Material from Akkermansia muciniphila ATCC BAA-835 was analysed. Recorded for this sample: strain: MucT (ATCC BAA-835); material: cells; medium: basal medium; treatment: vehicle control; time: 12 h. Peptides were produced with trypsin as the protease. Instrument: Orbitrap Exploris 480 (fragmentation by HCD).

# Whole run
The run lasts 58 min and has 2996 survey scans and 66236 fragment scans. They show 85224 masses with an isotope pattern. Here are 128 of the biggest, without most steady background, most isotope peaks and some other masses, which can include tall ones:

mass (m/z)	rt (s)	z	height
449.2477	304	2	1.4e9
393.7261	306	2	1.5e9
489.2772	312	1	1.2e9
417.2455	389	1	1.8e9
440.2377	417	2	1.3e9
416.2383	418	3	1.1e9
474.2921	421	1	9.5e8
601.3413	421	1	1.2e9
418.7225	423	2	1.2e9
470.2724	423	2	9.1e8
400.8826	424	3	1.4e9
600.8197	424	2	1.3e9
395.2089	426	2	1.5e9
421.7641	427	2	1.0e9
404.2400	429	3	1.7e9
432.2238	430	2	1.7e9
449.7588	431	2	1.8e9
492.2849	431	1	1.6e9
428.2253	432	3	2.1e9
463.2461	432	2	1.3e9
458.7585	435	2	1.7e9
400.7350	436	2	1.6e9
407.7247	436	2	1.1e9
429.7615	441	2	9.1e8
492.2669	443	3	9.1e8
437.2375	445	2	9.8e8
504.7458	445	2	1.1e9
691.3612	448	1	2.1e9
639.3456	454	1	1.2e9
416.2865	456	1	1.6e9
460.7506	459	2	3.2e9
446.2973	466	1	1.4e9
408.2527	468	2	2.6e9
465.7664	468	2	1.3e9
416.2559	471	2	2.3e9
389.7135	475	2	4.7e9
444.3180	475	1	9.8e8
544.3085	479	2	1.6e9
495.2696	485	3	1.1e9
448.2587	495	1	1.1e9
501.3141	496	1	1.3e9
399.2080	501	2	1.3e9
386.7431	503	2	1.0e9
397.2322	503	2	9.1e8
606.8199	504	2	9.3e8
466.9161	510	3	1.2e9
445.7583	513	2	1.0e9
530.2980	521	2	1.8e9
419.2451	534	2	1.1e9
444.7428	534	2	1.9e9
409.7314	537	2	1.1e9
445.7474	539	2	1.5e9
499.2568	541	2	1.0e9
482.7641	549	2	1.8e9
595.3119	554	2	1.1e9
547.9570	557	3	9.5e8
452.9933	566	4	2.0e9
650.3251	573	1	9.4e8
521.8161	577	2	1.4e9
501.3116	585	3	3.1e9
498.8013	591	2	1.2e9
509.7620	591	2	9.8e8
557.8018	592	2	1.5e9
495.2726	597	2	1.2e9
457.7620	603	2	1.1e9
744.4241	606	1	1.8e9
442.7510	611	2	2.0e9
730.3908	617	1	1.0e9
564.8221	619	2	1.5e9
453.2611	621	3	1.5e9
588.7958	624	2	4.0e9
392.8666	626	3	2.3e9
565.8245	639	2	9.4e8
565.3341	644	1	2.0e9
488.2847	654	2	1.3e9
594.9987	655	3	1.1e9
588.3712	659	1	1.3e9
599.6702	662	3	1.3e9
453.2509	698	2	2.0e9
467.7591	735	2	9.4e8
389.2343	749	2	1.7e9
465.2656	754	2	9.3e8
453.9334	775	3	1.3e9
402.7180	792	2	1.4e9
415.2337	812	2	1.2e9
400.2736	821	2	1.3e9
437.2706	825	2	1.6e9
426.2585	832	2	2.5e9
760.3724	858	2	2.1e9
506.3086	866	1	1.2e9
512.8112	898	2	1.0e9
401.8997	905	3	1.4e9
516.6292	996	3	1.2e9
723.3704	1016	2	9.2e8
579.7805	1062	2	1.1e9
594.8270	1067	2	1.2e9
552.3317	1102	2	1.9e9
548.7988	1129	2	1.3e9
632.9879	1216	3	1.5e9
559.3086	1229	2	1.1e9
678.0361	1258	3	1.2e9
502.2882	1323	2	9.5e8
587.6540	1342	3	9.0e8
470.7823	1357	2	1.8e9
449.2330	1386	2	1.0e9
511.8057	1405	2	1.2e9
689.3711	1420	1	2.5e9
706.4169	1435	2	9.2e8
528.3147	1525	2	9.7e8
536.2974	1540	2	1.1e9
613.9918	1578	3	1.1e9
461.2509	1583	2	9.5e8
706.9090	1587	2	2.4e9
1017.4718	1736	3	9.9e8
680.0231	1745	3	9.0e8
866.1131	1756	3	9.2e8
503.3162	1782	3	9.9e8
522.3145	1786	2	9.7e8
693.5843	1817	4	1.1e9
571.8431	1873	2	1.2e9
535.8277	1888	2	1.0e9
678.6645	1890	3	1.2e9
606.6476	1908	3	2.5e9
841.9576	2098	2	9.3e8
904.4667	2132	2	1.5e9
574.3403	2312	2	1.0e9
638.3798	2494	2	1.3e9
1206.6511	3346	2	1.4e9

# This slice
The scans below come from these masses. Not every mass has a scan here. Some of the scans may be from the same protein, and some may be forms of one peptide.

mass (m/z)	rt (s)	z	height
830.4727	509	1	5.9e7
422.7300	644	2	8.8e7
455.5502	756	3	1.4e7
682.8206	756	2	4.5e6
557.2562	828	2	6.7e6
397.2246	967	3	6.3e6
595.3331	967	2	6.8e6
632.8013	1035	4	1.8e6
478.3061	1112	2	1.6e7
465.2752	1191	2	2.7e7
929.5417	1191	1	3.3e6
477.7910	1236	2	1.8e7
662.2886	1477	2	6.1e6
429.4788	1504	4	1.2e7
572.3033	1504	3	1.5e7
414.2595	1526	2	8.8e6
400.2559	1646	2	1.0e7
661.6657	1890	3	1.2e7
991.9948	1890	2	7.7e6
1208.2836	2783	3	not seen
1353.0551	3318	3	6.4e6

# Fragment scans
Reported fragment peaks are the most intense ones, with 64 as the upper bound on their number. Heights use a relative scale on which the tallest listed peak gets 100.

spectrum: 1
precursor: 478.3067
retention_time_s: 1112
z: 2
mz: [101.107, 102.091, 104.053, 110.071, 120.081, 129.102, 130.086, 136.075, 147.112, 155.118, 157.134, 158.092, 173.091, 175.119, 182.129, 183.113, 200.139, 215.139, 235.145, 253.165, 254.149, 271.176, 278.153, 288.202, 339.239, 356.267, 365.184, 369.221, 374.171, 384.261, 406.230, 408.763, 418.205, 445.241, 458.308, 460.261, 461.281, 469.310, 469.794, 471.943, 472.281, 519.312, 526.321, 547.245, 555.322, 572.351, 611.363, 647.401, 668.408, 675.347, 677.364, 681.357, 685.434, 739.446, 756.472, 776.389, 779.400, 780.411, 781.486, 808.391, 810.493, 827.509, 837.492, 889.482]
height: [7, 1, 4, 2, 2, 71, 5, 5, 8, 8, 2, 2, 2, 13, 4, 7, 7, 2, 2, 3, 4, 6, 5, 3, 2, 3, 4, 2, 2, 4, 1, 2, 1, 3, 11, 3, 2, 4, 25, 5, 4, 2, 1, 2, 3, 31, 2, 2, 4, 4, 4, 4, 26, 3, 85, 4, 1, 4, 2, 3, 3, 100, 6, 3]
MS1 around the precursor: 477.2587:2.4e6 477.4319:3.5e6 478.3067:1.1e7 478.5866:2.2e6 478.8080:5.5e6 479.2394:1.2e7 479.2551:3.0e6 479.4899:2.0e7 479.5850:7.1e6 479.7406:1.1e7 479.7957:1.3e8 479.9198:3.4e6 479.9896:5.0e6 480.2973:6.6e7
Peak identities:
y1: 175.119
y2: 288.202
y4: 458.308
y5: 572.351
y6: 685.434
y7: 756.472
y8: 827.509
b2: 200.139
b3: 271.176
b4: 384.261
b6: 555.322
b7: 668.408
b8: 781.486
y1-NH3: 158.092
y7-NH3: 739.446
b2-H2O: 182.129
b2-NH3: 183.113
b3-H2O: 253.165
b3-NH3: 254.149
a1: 101.107
a4: 356.267
parent-NH3²⁺: 469.794
Plausible peptides: {"KAALNGLLR": "99%"}
From: Glutamine-dependent NAD(+) synthetase (nadE, B2UPI0)

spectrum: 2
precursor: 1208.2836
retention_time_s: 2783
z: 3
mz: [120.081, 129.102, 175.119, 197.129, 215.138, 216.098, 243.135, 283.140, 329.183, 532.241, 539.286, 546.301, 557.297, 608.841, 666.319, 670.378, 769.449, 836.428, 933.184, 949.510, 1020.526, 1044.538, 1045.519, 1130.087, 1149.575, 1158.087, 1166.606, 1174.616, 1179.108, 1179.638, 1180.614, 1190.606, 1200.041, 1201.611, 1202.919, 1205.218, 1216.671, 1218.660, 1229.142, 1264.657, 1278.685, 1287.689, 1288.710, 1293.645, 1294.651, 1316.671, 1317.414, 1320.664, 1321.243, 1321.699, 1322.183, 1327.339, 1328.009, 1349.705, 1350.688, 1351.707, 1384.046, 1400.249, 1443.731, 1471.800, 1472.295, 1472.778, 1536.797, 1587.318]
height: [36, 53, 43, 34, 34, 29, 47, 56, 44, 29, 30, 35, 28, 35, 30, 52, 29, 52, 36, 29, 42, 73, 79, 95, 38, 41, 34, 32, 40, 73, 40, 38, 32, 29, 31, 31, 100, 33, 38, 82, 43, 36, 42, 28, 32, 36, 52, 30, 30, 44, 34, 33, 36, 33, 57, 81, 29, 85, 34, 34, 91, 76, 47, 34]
Peak identities:
y1: 175.119
y5: 546.301
y12: 1278.685
y13: 1349.705
y19²⁺: 1044.538
y22²⁺: 1179.108
y29²⁺: 1471.800
b5-H2O: 532.241
parent-H2O³⁺: 1201.611
immonium F: 120.081
y29²⁺+i: 1472.295
Plausible peptides: {"FTEATEGSGTIAVVGLPFLHEDALYNTAAVVQSGR isolated at M+2": "40%", "YPTVSEIGDTAITEGNLAGFLHEYLYRHGQLR isolated at M+2": "10%", "FTEATEGSGTIAVVGLPFLHEDALYN(+0.98)TAAVVQSGR isolated at M+1": "5%"}
From: Glutamine-dependent NAD(+) synthetase (nadE, B2UPI0), if the peptide is right

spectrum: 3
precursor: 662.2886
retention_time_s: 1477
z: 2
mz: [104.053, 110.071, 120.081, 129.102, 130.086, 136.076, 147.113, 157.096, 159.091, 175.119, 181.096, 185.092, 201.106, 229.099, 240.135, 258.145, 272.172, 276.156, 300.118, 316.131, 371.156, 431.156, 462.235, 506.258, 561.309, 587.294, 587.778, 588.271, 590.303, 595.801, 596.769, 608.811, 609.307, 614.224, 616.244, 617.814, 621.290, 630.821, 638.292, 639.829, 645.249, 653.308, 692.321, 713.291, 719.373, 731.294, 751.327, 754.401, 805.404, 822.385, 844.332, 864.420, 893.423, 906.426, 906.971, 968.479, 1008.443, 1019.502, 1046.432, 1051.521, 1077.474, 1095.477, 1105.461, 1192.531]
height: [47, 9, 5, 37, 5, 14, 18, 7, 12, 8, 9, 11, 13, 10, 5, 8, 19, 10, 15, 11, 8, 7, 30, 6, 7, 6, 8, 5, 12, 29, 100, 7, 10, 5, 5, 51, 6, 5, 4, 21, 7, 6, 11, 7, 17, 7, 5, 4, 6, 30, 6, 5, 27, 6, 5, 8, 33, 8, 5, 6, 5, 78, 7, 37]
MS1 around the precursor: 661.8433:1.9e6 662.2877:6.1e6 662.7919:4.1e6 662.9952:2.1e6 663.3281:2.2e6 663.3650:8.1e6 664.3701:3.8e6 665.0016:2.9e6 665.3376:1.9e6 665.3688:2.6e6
Peak identities:
y1: 147.113
y2: 276.156
y3: 462.235
y4: 561.309
y6: 719.373
y7: 822.385
y8: 893.423
y9: 1008.443
y10: 1095.477
y11: 1192.531
y11²⁺: 596.769
b2: 229.099
b3: 316.131
b4: 431.156
y1-H2O: 129.102
y1-NH3: 130.086
y2-H2O: 258.145
y10-H2O: 1077.474
b9-H2O: 844.332
a2: 201.106
internal-PS-CO: 157.096
internal-PS: 185.092
internal-PSD: 300.118
internal-PSDA: 371.156
immonium M: 104.053
immonium W: 159.091
Plausible peptides: {"MPSDACGTVWEK": "99%"}
From: Glutamine-dependent NAD(+) synthetase (nadE, B2UPI0)

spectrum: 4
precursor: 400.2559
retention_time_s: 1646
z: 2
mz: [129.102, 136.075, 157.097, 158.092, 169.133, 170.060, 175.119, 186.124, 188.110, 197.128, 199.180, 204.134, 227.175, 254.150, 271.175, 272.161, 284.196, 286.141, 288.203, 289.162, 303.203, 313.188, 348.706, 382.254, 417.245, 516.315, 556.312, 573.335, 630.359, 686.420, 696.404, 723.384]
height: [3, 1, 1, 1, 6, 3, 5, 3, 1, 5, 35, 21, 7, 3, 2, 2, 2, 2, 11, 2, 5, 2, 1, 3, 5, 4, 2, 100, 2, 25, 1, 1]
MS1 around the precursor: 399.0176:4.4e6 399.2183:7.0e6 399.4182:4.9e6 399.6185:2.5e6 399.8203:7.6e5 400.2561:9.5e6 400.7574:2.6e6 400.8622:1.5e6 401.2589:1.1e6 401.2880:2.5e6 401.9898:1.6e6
Peak identities:
y1: 175.119
y2: 288.203
y3: 417.245
y4: 516.315
y5: 573.335
y6: 686.420
b2: 227.175
b3: 284.196
y1-NH3: 158.092
y2-NH3: 271.175
y5-NH3: 556.312
a2: 199.180
internal-GV-CO: 129.102
internal-GV: 157.097
internal-GVE: 286.141
Plausible peptides: {"LLGVELR": "99%"}
From: Glutamine-dependent NAD(+) synthetase (nadE, B2UPI0)

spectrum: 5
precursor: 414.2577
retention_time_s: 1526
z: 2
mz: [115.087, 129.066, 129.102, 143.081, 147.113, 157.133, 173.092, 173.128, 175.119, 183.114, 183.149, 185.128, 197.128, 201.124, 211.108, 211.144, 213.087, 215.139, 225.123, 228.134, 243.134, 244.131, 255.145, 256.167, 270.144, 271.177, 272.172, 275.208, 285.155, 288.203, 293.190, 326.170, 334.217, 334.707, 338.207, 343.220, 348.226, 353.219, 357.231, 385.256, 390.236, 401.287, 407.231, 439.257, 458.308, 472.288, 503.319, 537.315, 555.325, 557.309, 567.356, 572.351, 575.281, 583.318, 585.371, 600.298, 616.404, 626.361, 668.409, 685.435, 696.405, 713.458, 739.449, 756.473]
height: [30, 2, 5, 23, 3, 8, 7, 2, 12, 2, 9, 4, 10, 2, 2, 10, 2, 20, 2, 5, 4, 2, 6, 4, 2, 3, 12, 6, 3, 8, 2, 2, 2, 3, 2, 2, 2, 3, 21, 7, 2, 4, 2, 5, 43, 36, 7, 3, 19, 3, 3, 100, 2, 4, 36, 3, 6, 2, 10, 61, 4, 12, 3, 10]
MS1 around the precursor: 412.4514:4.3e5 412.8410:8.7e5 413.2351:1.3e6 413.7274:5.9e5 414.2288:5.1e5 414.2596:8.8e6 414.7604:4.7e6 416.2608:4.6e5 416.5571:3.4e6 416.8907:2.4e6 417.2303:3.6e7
Relative to scan 1, the neutral mass is about 128.10 Da lighter. Shared peaks include scan 1's y1, y2, y4, y5, y6 and y7. Moved by the same mass: scan 1's b3 to 143.081 (b2 here), b4 to 256.167 (b3 here).
Peak identities:
y1: 175.119
y2: 288.203
y3: 401.287
y4: 458.308
y5: 572.351
y6: 685.435
y6²⁺: 343.220
y7: 756.473
b2: 143.081
b3: 256.167
y2-NH3: 271.177
y5-NH3: 555.325
y6-NH3: 668.409
y6-NH3²⁺: 334.707
y7-NH3: 739.449
a2: 115.087
internal-AL-CO: 157.133
internal-AL: 185.128
internal-LN: 228.134
internal-LNG: 285.155
Plausible peptides: {"AALNGLLR": "99%"}
From: Glutamine-dependent NAD(+) synthetase (nadE, B2UPI0)

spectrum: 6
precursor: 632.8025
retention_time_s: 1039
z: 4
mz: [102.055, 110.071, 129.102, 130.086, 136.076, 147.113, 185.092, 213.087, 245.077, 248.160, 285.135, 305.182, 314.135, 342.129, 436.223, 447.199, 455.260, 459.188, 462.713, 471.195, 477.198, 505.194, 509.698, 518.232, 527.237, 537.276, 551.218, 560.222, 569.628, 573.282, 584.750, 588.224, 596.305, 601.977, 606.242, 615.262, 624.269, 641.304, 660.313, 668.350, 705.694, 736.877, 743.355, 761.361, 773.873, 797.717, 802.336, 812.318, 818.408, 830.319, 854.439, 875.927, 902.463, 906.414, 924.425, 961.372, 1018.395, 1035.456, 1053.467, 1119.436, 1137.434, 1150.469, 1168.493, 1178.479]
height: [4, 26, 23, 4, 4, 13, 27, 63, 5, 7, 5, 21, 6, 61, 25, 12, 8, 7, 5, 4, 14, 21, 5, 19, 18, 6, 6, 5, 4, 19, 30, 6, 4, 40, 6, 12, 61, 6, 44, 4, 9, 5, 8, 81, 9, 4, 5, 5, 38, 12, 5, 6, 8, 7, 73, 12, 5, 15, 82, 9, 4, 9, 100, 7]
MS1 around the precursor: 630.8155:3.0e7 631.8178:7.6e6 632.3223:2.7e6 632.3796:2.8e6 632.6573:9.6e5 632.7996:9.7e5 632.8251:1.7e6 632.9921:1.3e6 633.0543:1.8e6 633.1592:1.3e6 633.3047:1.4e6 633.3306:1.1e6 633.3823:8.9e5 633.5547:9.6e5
Peak identities:
y14²⁺: 818.408
y15²⁺: 875.927
y21³⁺: 797.717
b2: 285.135
b4: 471.195
b6: 641.304
b8²⁺: 447.199
y13-NH3²⁺: 761.361
immonium E: 102.055
immonium H: 110.071
immonium Y: 136.076
Plausible peptides: {"HFADIGHDPAERTTTYENVQAR": "90%"}
From: Glutamine-dependent NAD(+) synthetase (nadE, B2UPI0)

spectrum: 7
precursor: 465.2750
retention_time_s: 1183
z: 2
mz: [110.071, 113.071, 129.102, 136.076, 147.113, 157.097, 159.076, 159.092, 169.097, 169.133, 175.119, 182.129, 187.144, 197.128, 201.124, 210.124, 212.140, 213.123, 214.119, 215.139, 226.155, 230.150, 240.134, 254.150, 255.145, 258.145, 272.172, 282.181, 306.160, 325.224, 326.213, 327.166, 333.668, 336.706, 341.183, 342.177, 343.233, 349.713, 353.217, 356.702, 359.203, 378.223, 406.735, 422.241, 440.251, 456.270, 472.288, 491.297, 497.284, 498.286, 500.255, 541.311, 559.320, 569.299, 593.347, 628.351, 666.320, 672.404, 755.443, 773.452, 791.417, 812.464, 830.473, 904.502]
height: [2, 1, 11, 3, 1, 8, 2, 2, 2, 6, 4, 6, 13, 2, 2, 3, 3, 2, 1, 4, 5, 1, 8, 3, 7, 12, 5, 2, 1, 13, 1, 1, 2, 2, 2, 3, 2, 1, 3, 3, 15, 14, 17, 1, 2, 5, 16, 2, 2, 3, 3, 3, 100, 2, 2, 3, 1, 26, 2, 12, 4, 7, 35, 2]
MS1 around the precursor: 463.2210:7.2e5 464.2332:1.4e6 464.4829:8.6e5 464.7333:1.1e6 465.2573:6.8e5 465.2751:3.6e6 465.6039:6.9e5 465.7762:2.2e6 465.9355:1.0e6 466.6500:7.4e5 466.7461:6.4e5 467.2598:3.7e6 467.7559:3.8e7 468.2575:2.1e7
Peak identities:
y1: 175.119
y2: 272.172
y3: 359.203
y4: 472.288
y5: 559.320
y6: 672.404
y6²⁺: 336.706
y7: 773.452
y8: 830.473
b2: 157.097
b3: 258.145
y2-NH3: 255.145
y3-NH3: 342.177
y5-H2O: 541.311
y7-H2O²⁺: 378.223
y8-H2O: 812.464
y8-H2O²⁺: 406.735
b3-H2O: 240.134
b4-H2O: 353.217
b5-H2O: 440.251
a2: 129.102
a3: 230.150
parent-H2O²⁺: 456.270
internal-GT: 159.076
internal-TI-CO: 187.144
internal-TI-H2O: 197.128
internal-IS: 201.124
internal-TI: 215.139
Plausible peptides: {"VGTISLSPR": "99%"}
From: Glutamine-dependent NAD(+) synthetase (nadE, B2UPI0)

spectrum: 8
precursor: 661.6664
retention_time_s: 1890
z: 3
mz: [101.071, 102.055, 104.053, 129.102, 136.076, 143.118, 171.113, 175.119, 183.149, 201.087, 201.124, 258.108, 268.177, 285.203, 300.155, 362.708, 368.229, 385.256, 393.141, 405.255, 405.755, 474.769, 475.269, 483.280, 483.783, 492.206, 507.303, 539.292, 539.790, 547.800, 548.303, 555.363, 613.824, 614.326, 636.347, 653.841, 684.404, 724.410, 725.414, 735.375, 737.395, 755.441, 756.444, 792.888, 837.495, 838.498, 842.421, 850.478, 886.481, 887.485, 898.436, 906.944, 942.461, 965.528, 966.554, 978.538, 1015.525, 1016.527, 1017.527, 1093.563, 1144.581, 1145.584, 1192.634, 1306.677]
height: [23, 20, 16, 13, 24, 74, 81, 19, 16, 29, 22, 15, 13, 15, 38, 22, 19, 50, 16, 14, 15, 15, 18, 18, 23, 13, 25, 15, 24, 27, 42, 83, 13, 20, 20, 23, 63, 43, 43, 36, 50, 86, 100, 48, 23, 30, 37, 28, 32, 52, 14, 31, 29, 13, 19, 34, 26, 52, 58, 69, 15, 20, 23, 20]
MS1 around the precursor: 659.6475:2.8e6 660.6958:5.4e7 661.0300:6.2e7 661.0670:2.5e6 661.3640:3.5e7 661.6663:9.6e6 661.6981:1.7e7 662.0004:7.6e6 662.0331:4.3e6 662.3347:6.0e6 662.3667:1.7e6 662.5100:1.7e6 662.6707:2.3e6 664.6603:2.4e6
Peak identities:
y4: 507.303
y5: 636.347
y6: 737.395
y7: 850.478
y8: 978.538
y9: 1093.563
y10: 1192.634
y11: 1306.677
y11²⁺: 653.841
y12²⁺: 735.375
y13²⁺: 792.888
y14²⁺: 842.421
y15²⁺: 906.944
y16²⁺: 942.461
b2: 171.113
b3: 300.155
y1-H2O: 129.102
y15-NH3²⁺: 898.436
a2: 143.118
internal-DYN: 393.141
internal-VDYN: 492.206
immonium Q: 101.071
immonium E: 102.055
immonium Y: 136.076
Plausible peptides: {"VAEVDYNVDQLTEGFRK": "99%"}
From: Glutamine-dependent NAD(+) synthetase (nadE, B2UPI0)
Likely interfering peptide: KRPLNDLQEMAEGLPIR (3+, m/z 660.70): y1 175.119, b2 285.203, y3 385.256, y5 555.363, y6 684.404, b6 724.410, y7 755.441, b7 837.495, y8 886.481, y9 1015.525

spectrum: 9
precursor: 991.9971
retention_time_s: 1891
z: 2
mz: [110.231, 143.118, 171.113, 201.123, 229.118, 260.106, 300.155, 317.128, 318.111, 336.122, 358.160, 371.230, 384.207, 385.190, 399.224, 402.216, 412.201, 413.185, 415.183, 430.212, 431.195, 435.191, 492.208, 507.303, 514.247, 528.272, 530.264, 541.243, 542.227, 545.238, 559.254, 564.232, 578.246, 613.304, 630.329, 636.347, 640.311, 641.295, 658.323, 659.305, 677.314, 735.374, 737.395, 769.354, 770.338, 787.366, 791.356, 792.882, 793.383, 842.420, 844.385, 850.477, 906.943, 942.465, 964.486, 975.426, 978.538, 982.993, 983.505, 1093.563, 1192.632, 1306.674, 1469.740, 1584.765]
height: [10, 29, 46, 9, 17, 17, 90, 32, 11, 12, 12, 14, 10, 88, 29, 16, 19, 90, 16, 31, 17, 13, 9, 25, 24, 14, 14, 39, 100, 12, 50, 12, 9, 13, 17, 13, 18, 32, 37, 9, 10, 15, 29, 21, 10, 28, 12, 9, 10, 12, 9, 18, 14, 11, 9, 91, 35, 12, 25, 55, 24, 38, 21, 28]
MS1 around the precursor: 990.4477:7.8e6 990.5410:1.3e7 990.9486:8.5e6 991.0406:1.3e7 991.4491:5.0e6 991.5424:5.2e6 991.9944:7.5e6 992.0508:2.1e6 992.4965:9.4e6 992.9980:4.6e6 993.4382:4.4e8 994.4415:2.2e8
The same neutral mass as scan 8, in a different charge state and at about the same time. Shared peaks include that scan's y9, y10, y11, y12²⁺, y13²⁺, y14²⁺, y15²⁺ and y16²⁺.
Peak identities:
y4: 507.303
y5: 636.347
y6: 737.395
y7: 850.477
y8: 978.538
y9: 1093.563
y10: 1192.632
y11: 1306.674
y12: 1469.740
y12²⁺: 735.374
y13: 1584.765
y13²⁺: 792.882
y14²⁺: 842.420
y15²⁺: 906.943
y16²⁺: 942.465
b2: 171.113
b3: 300.155
b4: 399.224
b5: 514.247
b6: 677.314
b7: 791.356
b6-H2O: 659.305
a2: 143.118
a4: 371.230
parent-H2O²⁺: 982.993
internal-AEVD: 415.183
internal-TEGF: 435.191
internal-VDYN: 492.208
y13²⁺+i: 793.383
Plausible peptides: {"VAEVDYNVDQLTEGFRK": "99%"}
From: Glutamine-dependent NAD(+) synthetase (nadE, B2UPI0)

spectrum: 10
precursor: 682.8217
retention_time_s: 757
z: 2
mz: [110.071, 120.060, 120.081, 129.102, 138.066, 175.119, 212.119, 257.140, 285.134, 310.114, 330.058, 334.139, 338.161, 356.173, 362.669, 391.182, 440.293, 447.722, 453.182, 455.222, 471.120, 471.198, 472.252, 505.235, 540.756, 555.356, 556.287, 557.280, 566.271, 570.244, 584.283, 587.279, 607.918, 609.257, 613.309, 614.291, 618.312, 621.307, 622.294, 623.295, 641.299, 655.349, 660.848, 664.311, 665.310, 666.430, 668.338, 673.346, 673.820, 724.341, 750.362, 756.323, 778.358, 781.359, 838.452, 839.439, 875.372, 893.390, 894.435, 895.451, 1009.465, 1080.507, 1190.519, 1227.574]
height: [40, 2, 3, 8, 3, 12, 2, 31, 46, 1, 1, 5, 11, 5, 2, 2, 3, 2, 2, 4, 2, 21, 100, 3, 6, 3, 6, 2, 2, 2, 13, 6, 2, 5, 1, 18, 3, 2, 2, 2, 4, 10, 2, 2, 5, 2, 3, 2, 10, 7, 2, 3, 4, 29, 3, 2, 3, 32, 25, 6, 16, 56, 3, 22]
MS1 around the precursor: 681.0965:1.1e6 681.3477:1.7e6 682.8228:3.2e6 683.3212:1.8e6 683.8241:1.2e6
Relative to scan 6, the neutral mass is about 1163.55 Da lighter. Shared peaks include that scan's b2, b4 and b6.
Peak identities:
y1: 175.119
y4: 472.252
y5: 587.279
y6: 724.341
y6²⁺: 362.669
y7: 781.359
y7²⁺: 391.182
y8: 894.435
y8²⁺: 447.722
y9: 1009.465
y9²⁺: 505.235
y10: 1080.507
y10²⁺: 540.756
y11: 1227.574
y11²⁺: 614.291
b2: 285.134
b3: 356.173
b4: 471.198
b5: 584.283
b6: 641.299
b7: 778.358
b8: 893.390
b11: 1190.519
y4-NH3: 455.222
y5-NH3: 570.244
b3-H2O: 338.161
b4-H2O: 453.182
b5-H2O: 566.271
b6-H2O: 623.295
b8-H2O: 875.372
a2: 257.140
a5: 556.287
a6: 613.309
a7: 750.362
parent-H2O²⁺: 673.820
internal-GHD: 310.114
internal-FAD: 334.139
immonium H: 110.071
immonium F: 120.081
Plausible peptides: {"HFADIGHDPAER": "99%"}
From: Glutamine-dependent NAD(+) synthetase (nadE, B2UPI0)

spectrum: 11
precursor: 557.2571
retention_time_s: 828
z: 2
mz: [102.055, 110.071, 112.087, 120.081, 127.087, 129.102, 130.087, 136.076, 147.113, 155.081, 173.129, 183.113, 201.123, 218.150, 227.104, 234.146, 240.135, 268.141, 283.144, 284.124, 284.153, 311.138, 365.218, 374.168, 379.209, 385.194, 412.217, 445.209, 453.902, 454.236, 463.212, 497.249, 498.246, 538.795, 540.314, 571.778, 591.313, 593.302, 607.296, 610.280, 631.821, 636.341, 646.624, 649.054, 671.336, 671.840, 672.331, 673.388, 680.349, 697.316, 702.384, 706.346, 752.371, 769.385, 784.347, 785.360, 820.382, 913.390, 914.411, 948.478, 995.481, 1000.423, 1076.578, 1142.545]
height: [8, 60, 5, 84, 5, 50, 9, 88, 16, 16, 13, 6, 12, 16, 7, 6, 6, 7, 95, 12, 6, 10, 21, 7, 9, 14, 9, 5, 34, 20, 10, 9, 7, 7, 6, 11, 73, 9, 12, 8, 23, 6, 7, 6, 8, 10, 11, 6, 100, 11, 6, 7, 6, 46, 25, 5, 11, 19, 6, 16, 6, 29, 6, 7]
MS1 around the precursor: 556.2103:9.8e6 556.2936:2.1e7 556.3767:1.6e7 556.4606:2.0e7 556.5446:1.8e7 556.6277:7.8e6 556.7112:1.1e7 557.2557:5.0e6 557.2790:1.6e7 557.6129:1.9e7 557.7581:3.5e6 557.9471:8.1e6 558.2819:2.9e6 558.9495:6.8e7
Peak identities:
y1: 147.113
y2: 234.146
y4: 463.212
y5: 610.280
y6: 697.316
y7: 784.347
y8: 913.390
y9: 1000.423
b2: 201.123
y1-H2O: 129.102
y1-NH3: 130.087
y4-H2O: 445.209
b2-H2O: 183.113
a2: 173.129
immonium E: 102.055
immonium F: 120.081
Plausible peptides: {"LSESSFNDSK": "99%"}
From: Glutamine-dependent NAD(+) synthetase (nadE, B2UPI0)
Likely interfering peptide: FYPGEKKNDPEFAK (3+, m/z 557.28): y2 218.150, b2 311.138, y3 365.218, y5 591.313, y6 706.346, y7 820.382, y8 948.478, y9 1076.578

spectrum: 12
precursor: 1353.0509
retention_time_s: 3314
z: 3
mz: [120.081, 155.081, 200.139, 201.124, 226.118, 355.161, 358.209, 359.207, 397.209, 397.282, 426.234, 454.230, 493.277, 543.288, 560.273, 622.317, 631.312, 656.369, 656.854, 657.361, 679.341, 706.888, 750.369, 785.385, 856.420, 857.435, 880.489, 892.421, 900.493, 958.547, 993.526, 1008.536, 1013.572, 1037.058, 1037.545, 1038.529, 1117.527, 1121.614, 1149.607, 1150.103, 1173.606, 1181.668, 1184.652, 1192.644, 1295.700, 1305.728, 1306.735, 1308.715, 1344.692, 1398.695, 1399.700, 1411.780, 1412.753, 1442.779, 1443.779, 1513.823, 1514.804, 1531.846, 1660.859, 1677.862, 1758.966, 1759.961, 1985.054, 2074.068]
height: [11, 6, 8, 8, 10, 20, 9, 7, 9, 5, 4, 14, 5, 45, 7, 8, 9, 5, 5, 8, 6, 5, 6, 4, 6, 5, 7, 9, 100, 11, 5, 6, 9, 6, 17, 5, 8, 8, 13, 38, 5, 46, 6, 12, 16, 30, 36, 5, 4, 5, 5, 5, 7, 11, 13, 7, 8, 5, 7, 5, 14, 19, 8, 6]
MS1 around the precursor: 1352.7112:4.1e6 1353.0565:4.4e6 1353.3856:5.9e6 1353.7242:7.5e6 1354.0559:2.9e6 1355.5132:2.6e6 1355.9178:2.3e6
Peak identities:
y3: 359.207
y5: 543.288
y6: 656.369
y8: 900.493
y9: 1013.572
y11: 1181.668
y12: 1295.700
y13: 1442.779
y14: 1513.823
y19²⁺: 1037.058
y22²⁺: 1149.607
b2: 201.124
b10: 1008.536
b11: 1121.614
b12: 1192.644
b13: 1305.728
b15: 1531.846
b16: 1660.859
b17: 1759.961
b17²⁺: 880.489
b20: 1985.054
b15-NH3: 1514.804
internal-PG: 155.081
internal-PAG: 226.118
internal-PGLE: 397.209
internal-PGAPGL: 493.277
internal-PGLEY: 560.273
internal-PGLEYA: 631.312
immonium F: 120.081
b13+i: 1306.735
y13+i: 1443.779
Plausible peptides: {"SLFPAGNALHLALPEQ(+0.98)VPGAPGLEYAFNPALPFLPSPSR": "35%", "SLFPAGNALHLALPEQVPGAPGLEYAFN(+0.98)PALPFLPSPSR": "25%", "SLFPAGNALHLALPEQVPGAPGLEYAFNPALPFLPSPSR isolated at M+1": "5%"}
From: Glutamine-dependent NAD(+) synthetase (nadE, B2UPI0), if the peptide is right

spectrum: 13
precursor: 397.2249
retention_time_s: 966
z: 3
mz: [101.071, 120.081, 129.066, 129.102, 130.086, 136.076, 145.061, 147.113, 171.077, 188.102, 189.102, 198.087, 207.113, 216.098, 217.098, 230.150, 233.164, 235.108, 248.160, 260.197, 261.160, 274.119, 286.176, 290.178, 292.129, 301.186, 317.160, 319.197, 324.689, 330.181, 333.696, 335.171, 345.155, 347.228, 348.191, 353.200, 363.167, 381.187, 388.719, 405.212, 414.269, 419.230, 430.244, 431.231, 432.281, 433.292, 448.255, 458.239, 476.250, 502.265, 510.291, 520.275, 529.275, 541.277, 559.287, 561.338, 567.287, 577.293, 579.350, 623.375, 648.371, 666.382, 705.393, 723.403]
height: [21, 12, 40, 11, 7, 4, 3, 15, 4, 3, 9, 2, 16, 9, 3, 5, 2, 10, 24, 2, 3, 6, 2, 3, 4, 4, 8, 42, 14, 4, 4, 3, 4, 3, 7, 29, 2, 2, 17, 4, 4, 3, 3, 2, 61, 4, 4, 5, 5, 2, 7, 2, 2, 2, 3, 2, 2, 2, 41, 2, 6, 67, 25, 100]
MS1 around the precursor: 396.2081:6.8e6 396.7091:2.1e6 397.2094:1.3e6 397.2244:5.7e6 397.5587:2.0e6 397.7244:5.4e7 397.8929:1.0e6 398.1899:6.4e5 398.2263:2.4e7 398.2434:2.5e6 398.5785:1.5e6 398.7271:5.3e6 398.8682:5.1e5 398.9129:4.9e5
Peak identities:
y1: 147.113
y2: 260.197
y3: 347.228
y4: 510.291
y5: 623.375
b3: 381.187
b5: 567.287
y1-H2O: 129.102
y1-NH3: 130.086
immonium Y: 136.076
Plausible peptides: {"KHDVSLYSLK": "90%"}
From: Glycosyl transferase group 1 (Amuc_2084, B2UPC2)
Likely interfering peptide: AGSFLATK (2+, m/z 397.72): b2 129.066, b3 216.098, y2 248.160, y3 319.197, b4 363.167, y4 432.281, b5 476.250, y5 579.350, y6 666.382, y7 723.403

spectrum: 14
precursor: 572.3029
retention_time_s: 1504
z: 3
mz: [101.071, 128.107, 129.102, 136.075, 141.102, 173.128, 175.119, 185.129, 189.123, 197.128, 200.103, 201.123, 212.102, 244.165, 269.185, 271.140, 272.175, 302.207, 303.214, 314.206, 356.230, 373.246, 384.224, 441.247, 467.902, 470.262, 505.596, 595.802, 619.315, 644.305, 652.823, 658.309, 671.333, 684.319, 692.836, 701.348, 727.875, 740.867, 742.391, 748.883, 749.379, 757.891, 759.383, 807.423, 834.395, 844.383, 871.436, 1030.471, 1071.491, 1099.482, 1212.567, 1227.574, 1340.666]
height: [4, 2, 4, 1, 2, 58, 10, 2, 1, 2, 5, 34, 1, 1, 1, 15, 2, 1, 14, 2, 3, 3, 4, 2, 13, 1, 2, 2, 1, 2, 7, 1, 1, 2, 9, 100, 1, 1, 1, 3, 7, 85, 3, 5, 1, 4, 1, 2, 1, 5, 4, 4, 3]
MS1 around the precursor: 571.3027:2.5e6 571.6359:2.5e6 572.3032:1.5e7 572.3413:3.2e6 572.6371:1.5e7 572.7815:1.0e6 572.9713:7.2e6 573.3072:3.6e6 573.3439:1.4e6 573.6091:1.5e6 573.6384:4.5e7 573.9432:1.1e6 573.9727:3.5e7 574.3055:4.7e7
Peak identities:
y1: 175.119
y2: 303.214
y5: 742.391
y6: 871.436
y8²⁺: 595.802
y9²⁺: 652.823
y10²⁺: 701.348
y10³⁺: 467.902
y11²⁺: 757.891
y11³⁺: 505.596
y12²⁺: 807.423
b2: 201.123
b3: 314.206
y9-NH3²⁺: 644.305
y10-NH3²⁺: 692.836
y11-H2O²⁺: 748.883
y11-NH3²⁺: 749.379
a2: 173.128
internal-PN: 212.102
immonium Y: 136.075
Plausible peptides: {"TVLPNYREFYEKR": "99%"}
From: Glutamine-dependent NAD(+) synthetase (nadE, B2UPI0)

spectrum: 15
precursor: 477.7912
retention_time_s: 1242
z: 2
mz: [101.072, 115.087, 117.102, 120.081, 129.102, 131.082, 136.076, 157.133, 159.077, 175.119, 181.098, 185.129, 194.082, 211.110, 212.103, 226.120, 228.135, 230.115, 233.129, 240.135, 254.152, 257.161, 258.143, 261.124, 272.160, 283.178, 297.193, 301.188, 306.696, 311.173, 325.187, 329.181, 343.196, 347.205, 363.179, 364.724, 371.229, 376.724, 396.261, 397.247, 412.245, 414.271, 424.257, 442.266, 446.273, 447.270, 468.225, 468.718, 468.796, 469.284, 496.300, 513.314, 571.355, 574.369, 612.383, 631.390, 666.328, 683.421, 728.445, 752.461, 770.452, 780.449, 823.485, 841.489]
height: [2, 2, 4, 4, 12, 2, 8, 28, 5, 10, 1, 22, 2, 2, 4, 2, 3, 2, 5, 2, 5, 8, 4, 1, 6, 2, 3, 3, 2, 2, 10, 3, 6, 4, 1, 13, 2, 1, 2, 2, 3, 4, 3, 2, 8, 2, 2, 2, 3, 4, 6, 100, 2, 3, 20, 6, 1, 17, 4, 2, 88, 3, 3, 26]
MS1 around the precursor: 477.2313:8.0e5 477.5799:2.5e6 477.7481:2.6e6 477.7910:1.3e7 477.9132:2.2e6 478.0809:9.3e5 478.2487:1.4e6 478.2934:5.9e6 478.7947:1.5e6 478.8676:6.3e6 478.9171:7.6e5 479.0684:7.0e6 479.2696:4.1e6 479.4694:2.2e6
Peak identities:
y1: 175.119
y4: 513.314
y4²⁺: 257.161
y5: 612.383
y5²⁺: 306.696
y6: 683.421
y7: 770.452
y8: 841.489
b2: 185.129
b3: 272.160
b4: 343.196
b5: 442.266
y7-H2O²⁺: 376.724
y8-H2O: 823.485
y8-H2O²⁺: 412.245
b3-H2O: 254.152
b4-H2O: 325.187
b5-H2O: 424.257
a2: 157.133
a5: 414.271
internal-AS-CO: 131.082
internal-AS: 159.077
internal-ASA-H2O: 212.103
internal-PQ: 226.120
internal-ASA: 230.115
internal-SAV-H2O: 240.135
internal-SAV: 258.143
internal-ASAV: 329.181
immonium Q: 101.072
Plausible peptides: {"LASAVPQLR": "99%"}
From: Glutamine-dependent NAD(+) synthetase (nadE, B2UPI0)

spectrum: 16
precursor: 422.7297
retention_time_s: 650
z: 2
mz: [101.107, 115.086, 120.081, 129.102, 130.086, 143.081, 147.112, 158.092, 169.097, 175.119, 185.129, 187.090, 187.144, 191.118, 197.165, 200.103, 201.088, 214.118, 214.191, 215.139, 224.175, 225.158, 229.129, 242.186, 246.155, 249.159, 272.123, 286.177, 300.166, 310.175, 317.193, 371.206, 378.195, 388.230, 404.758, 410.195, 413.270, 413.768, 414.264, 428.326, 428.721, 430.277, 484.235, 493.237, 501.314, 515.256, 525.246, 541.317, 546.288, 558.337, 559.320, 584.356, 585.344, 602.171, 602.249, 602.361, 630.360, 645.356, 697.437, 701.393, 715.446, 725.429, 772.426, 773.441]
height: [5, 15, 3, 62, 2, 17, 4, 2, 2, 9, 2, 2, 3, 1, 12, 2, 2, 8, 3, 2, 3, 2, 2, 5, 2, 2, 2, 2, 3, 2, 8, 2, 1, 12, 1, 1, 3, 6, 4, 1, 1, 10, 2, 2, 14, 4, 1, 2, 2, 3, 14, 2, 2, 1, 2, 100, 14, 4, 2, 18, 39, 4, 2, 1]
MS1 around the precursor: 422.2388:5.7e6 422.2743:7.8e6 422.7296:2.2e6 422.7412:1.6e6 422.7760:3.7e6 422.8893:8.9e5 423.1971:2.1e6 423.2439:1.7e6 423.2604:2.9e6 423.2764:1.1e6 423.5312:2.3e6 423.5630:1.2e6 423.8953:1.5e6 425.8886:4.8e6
Peak identities:
y1: 175.119
b2: 201.088
b3: 272.123
y1-NH3: 158.092
Plausible peptides: {"EAALDGLR": "40%"}
From: a variant or close relative of Glutamine-dependent NAD(+) synthetase (nadE, B2UPI0), if the peptide is right
Likely interfering peptide: KITLAAAR (2+, m/z 422.27): b2 242.186, y2 246.155, y3 317.193, y4 388.230, y5 501.314, y6 602.361, y7 715.446

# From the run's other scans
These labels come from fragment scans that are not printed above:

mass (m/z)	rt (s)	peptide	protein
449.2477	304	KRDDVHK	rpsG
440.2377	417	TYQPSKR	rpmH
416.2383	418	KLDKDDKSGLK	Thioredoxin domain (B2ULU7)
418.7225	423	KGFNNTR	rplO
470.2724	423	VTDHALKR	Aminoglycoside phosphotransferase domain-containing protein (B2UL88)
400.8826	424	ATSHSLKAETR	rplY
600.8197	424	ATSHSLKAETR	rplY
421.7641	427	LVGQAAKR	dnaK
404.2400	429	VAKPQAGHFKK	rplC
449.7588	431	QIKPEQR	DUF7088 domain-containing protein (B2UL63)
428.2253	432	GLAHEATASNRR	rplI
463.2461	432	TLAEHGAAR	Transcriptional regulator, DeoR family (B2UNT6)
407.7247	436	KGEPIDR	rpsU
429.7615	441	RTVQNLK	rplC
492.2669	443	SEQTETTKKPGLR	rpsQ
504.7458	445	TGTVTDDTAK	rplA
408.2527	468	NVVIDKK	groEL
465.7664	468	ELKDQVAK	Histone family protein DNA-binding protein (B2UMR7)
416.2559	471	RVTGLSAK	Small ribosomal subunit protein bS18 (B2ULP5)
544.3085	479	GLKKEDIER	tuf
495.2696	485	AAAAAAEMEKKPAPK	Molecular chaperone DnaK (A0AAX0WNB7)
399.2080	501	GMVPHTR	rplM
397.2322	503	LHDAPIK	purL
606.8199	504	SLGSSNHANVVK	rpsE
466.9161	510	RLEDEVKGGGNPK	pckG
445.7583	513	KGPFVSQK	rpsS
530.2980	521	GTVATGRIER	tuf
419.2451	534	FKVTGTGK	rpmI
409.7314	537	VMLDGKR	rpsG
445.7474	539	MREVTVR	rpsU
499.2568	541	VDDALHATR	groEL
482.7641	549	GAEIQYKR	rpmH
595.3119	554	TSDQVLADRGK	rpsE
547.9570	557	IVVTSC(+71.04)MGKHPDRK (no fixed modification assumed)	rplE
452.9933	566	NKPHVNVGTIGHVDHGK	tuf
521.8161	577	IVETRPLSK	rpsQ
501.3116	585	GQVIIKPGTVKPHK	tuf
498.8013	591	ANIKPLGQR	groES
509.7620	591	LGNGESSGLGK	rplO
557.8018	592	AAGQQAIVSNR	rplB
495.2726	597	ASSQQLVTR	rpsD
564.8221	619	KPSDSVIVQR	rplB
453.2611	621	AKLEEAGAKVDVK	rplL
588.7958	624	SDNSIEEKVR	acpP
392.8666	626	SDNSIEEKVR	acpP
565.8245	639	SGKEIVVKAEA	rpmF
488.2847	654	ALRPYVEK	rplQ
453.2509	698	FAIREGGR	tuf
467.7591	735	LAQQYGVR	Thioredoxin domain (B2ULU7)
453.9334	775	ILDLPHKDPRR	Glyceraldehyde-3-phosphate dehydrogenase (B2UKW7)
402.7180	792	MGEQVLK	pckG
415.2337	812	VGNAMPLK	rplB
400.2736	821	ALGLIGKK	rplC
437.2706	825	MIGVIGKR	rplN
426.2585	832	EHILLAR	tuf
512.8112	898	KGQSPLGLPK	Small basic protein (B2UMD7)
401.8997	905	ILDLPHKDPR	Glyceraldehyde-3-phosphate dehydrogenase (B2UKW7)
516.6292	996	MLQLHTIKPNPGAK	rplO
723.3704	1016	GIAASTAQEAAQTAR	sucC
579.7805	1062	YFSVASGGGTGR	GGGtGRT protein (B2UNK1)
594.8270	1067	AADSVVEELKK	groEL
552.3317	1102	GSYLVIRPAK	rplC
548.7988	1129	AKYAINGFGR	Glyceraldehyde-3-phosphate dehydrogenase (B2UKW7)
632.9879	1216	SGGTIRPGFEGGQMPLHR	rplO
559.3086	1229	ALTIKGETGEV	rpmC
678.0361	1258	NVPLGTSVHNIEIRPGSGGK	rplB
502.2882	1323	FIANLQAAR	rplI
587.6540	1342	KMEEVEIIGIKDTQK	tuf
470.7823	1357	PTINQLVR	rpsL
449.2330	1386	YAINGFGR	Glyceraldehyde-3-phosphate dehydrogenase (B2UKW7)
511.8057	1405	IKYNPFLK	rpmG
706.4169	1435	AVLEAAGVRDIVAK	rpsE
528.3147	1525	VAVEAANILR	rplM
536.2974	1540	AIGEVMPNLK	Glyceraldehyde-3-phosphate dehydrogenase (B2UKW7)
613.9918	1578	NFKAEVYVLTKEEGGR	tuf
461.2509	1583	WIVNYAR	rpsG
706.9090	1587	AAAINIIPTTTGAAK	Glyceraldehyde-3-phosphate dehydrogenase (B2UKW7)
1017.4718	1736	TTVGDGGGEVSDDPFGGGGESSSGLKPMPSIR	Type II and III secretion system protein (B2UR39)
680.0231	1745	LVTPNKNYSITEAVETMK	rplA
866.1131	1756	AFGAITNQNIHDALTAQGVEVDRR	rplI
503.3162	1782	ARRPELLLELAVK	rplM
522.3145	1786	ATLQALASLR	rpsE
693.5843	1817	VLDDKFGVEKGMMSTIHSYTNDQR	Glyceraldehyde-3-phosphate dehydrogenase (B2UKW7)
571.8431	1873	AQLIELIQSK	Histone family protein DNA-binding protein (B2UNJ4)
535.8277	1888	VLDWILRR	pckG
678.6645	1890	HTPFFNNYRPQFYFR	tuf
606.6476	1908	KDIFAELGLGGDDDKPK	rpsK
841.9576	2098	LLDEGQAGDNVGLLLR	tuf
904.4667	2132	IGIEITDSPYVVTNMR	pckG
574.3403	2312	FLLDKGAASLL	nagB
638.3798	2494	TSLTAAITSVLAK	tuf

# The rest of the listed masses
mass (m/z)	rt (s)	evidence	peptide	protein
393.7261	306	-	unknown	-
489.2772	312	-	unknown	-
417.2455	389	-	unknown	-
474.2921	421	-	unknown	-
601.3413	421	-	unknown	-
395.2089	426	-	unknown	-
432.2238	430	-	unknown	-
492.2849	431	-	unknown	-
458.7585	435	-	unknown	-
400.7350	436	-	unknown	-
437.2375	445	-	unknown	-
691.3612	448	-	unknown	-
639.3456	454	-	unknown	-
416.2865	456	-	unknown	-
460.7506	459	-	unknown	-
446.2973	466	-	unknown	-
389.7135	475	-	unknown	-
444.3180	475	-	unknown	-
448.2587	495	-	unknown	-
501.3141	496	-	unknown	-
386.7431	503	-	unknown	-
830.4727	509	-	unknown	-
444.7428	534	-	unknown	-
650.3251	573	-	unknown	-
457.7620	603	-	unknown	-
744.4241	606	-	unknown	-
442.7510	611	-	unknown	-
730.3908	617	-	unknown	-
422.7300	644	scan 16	EAALDGLR (only a guess)	a variant or close relative of nadE, if the peptide is right
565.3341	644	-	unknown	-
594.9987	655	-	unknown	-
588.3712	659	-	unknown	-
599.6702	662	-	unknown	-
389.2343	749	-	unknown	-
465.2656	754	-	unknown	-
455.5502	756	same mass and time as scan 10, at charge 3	HFADIGHDPAER	nadE
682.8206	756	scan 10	HFADIGHDPAER	nadE
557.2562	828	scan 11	LSESSFNDSK	nadE
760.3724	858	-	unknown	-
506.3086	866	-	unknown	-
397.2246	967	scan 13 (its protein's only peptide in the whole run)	KHDVSLYSLK	Glycosyl transferase group 1 (B2UPC2) (rests on one peptide)
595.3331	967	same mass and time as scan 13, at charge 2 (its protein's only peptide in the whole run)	KHDVSLYSLK	Glycosyl transferase group 1 (B2UPC2) (rests on one peptide)
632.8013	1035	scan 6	HFADIGHDPAERTTTYENVQAR	nadE
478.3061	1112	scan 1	KAALNGLLR	nadE
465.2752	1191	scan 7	VGTISLSPR	nadE
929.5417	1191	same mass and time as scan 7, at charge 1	VGTISLSPR	nadE
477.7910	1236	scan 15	LASAVPQLR	nadE
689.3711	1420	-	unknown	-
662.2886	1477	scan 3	MPSDACGTVWEK	nadE
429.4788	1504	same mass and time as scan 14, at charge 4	TVLPNYREFYEKR	nadE
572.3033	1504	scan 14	TVLPNYREFYEKR	nadE
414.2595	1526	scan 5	AALNGLLR	nadE
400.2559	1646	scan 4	LLGVELR	nadE
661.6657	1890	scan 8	VAEVDYNVDQLTEGFRK	nadE
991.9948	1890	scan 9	VAEVDYNVDQLTEGFRK	nadE
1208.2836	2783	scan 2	FTEATEGSGTIAVVGLPFLHEDALYNTAAVVQSGR isolated at M+2 (only a guess)	nadE, if the peptide is right
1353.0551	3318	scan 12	SLFPAGNALHLALPEQ(+0.98)VPGAPGLEYAFNPALPFLPSPSR (only a guess)	nadE, if the peptide is right
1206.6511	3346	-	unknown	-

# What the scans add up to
- Scans 1, 3, 4, 5, 6, 7, 8, 9, 10, 11, 14 and 15: 11 peptides of Glutamine-dependent NAD(+) synthetase (nadE, B2UPI0). These scans cover residues 7-32, 64-72, 115-127, 279-288, 410-416, 427-448, 615-623 and 628-639 of its 644 residues. Scans 2, 12 and 16 may belong here too.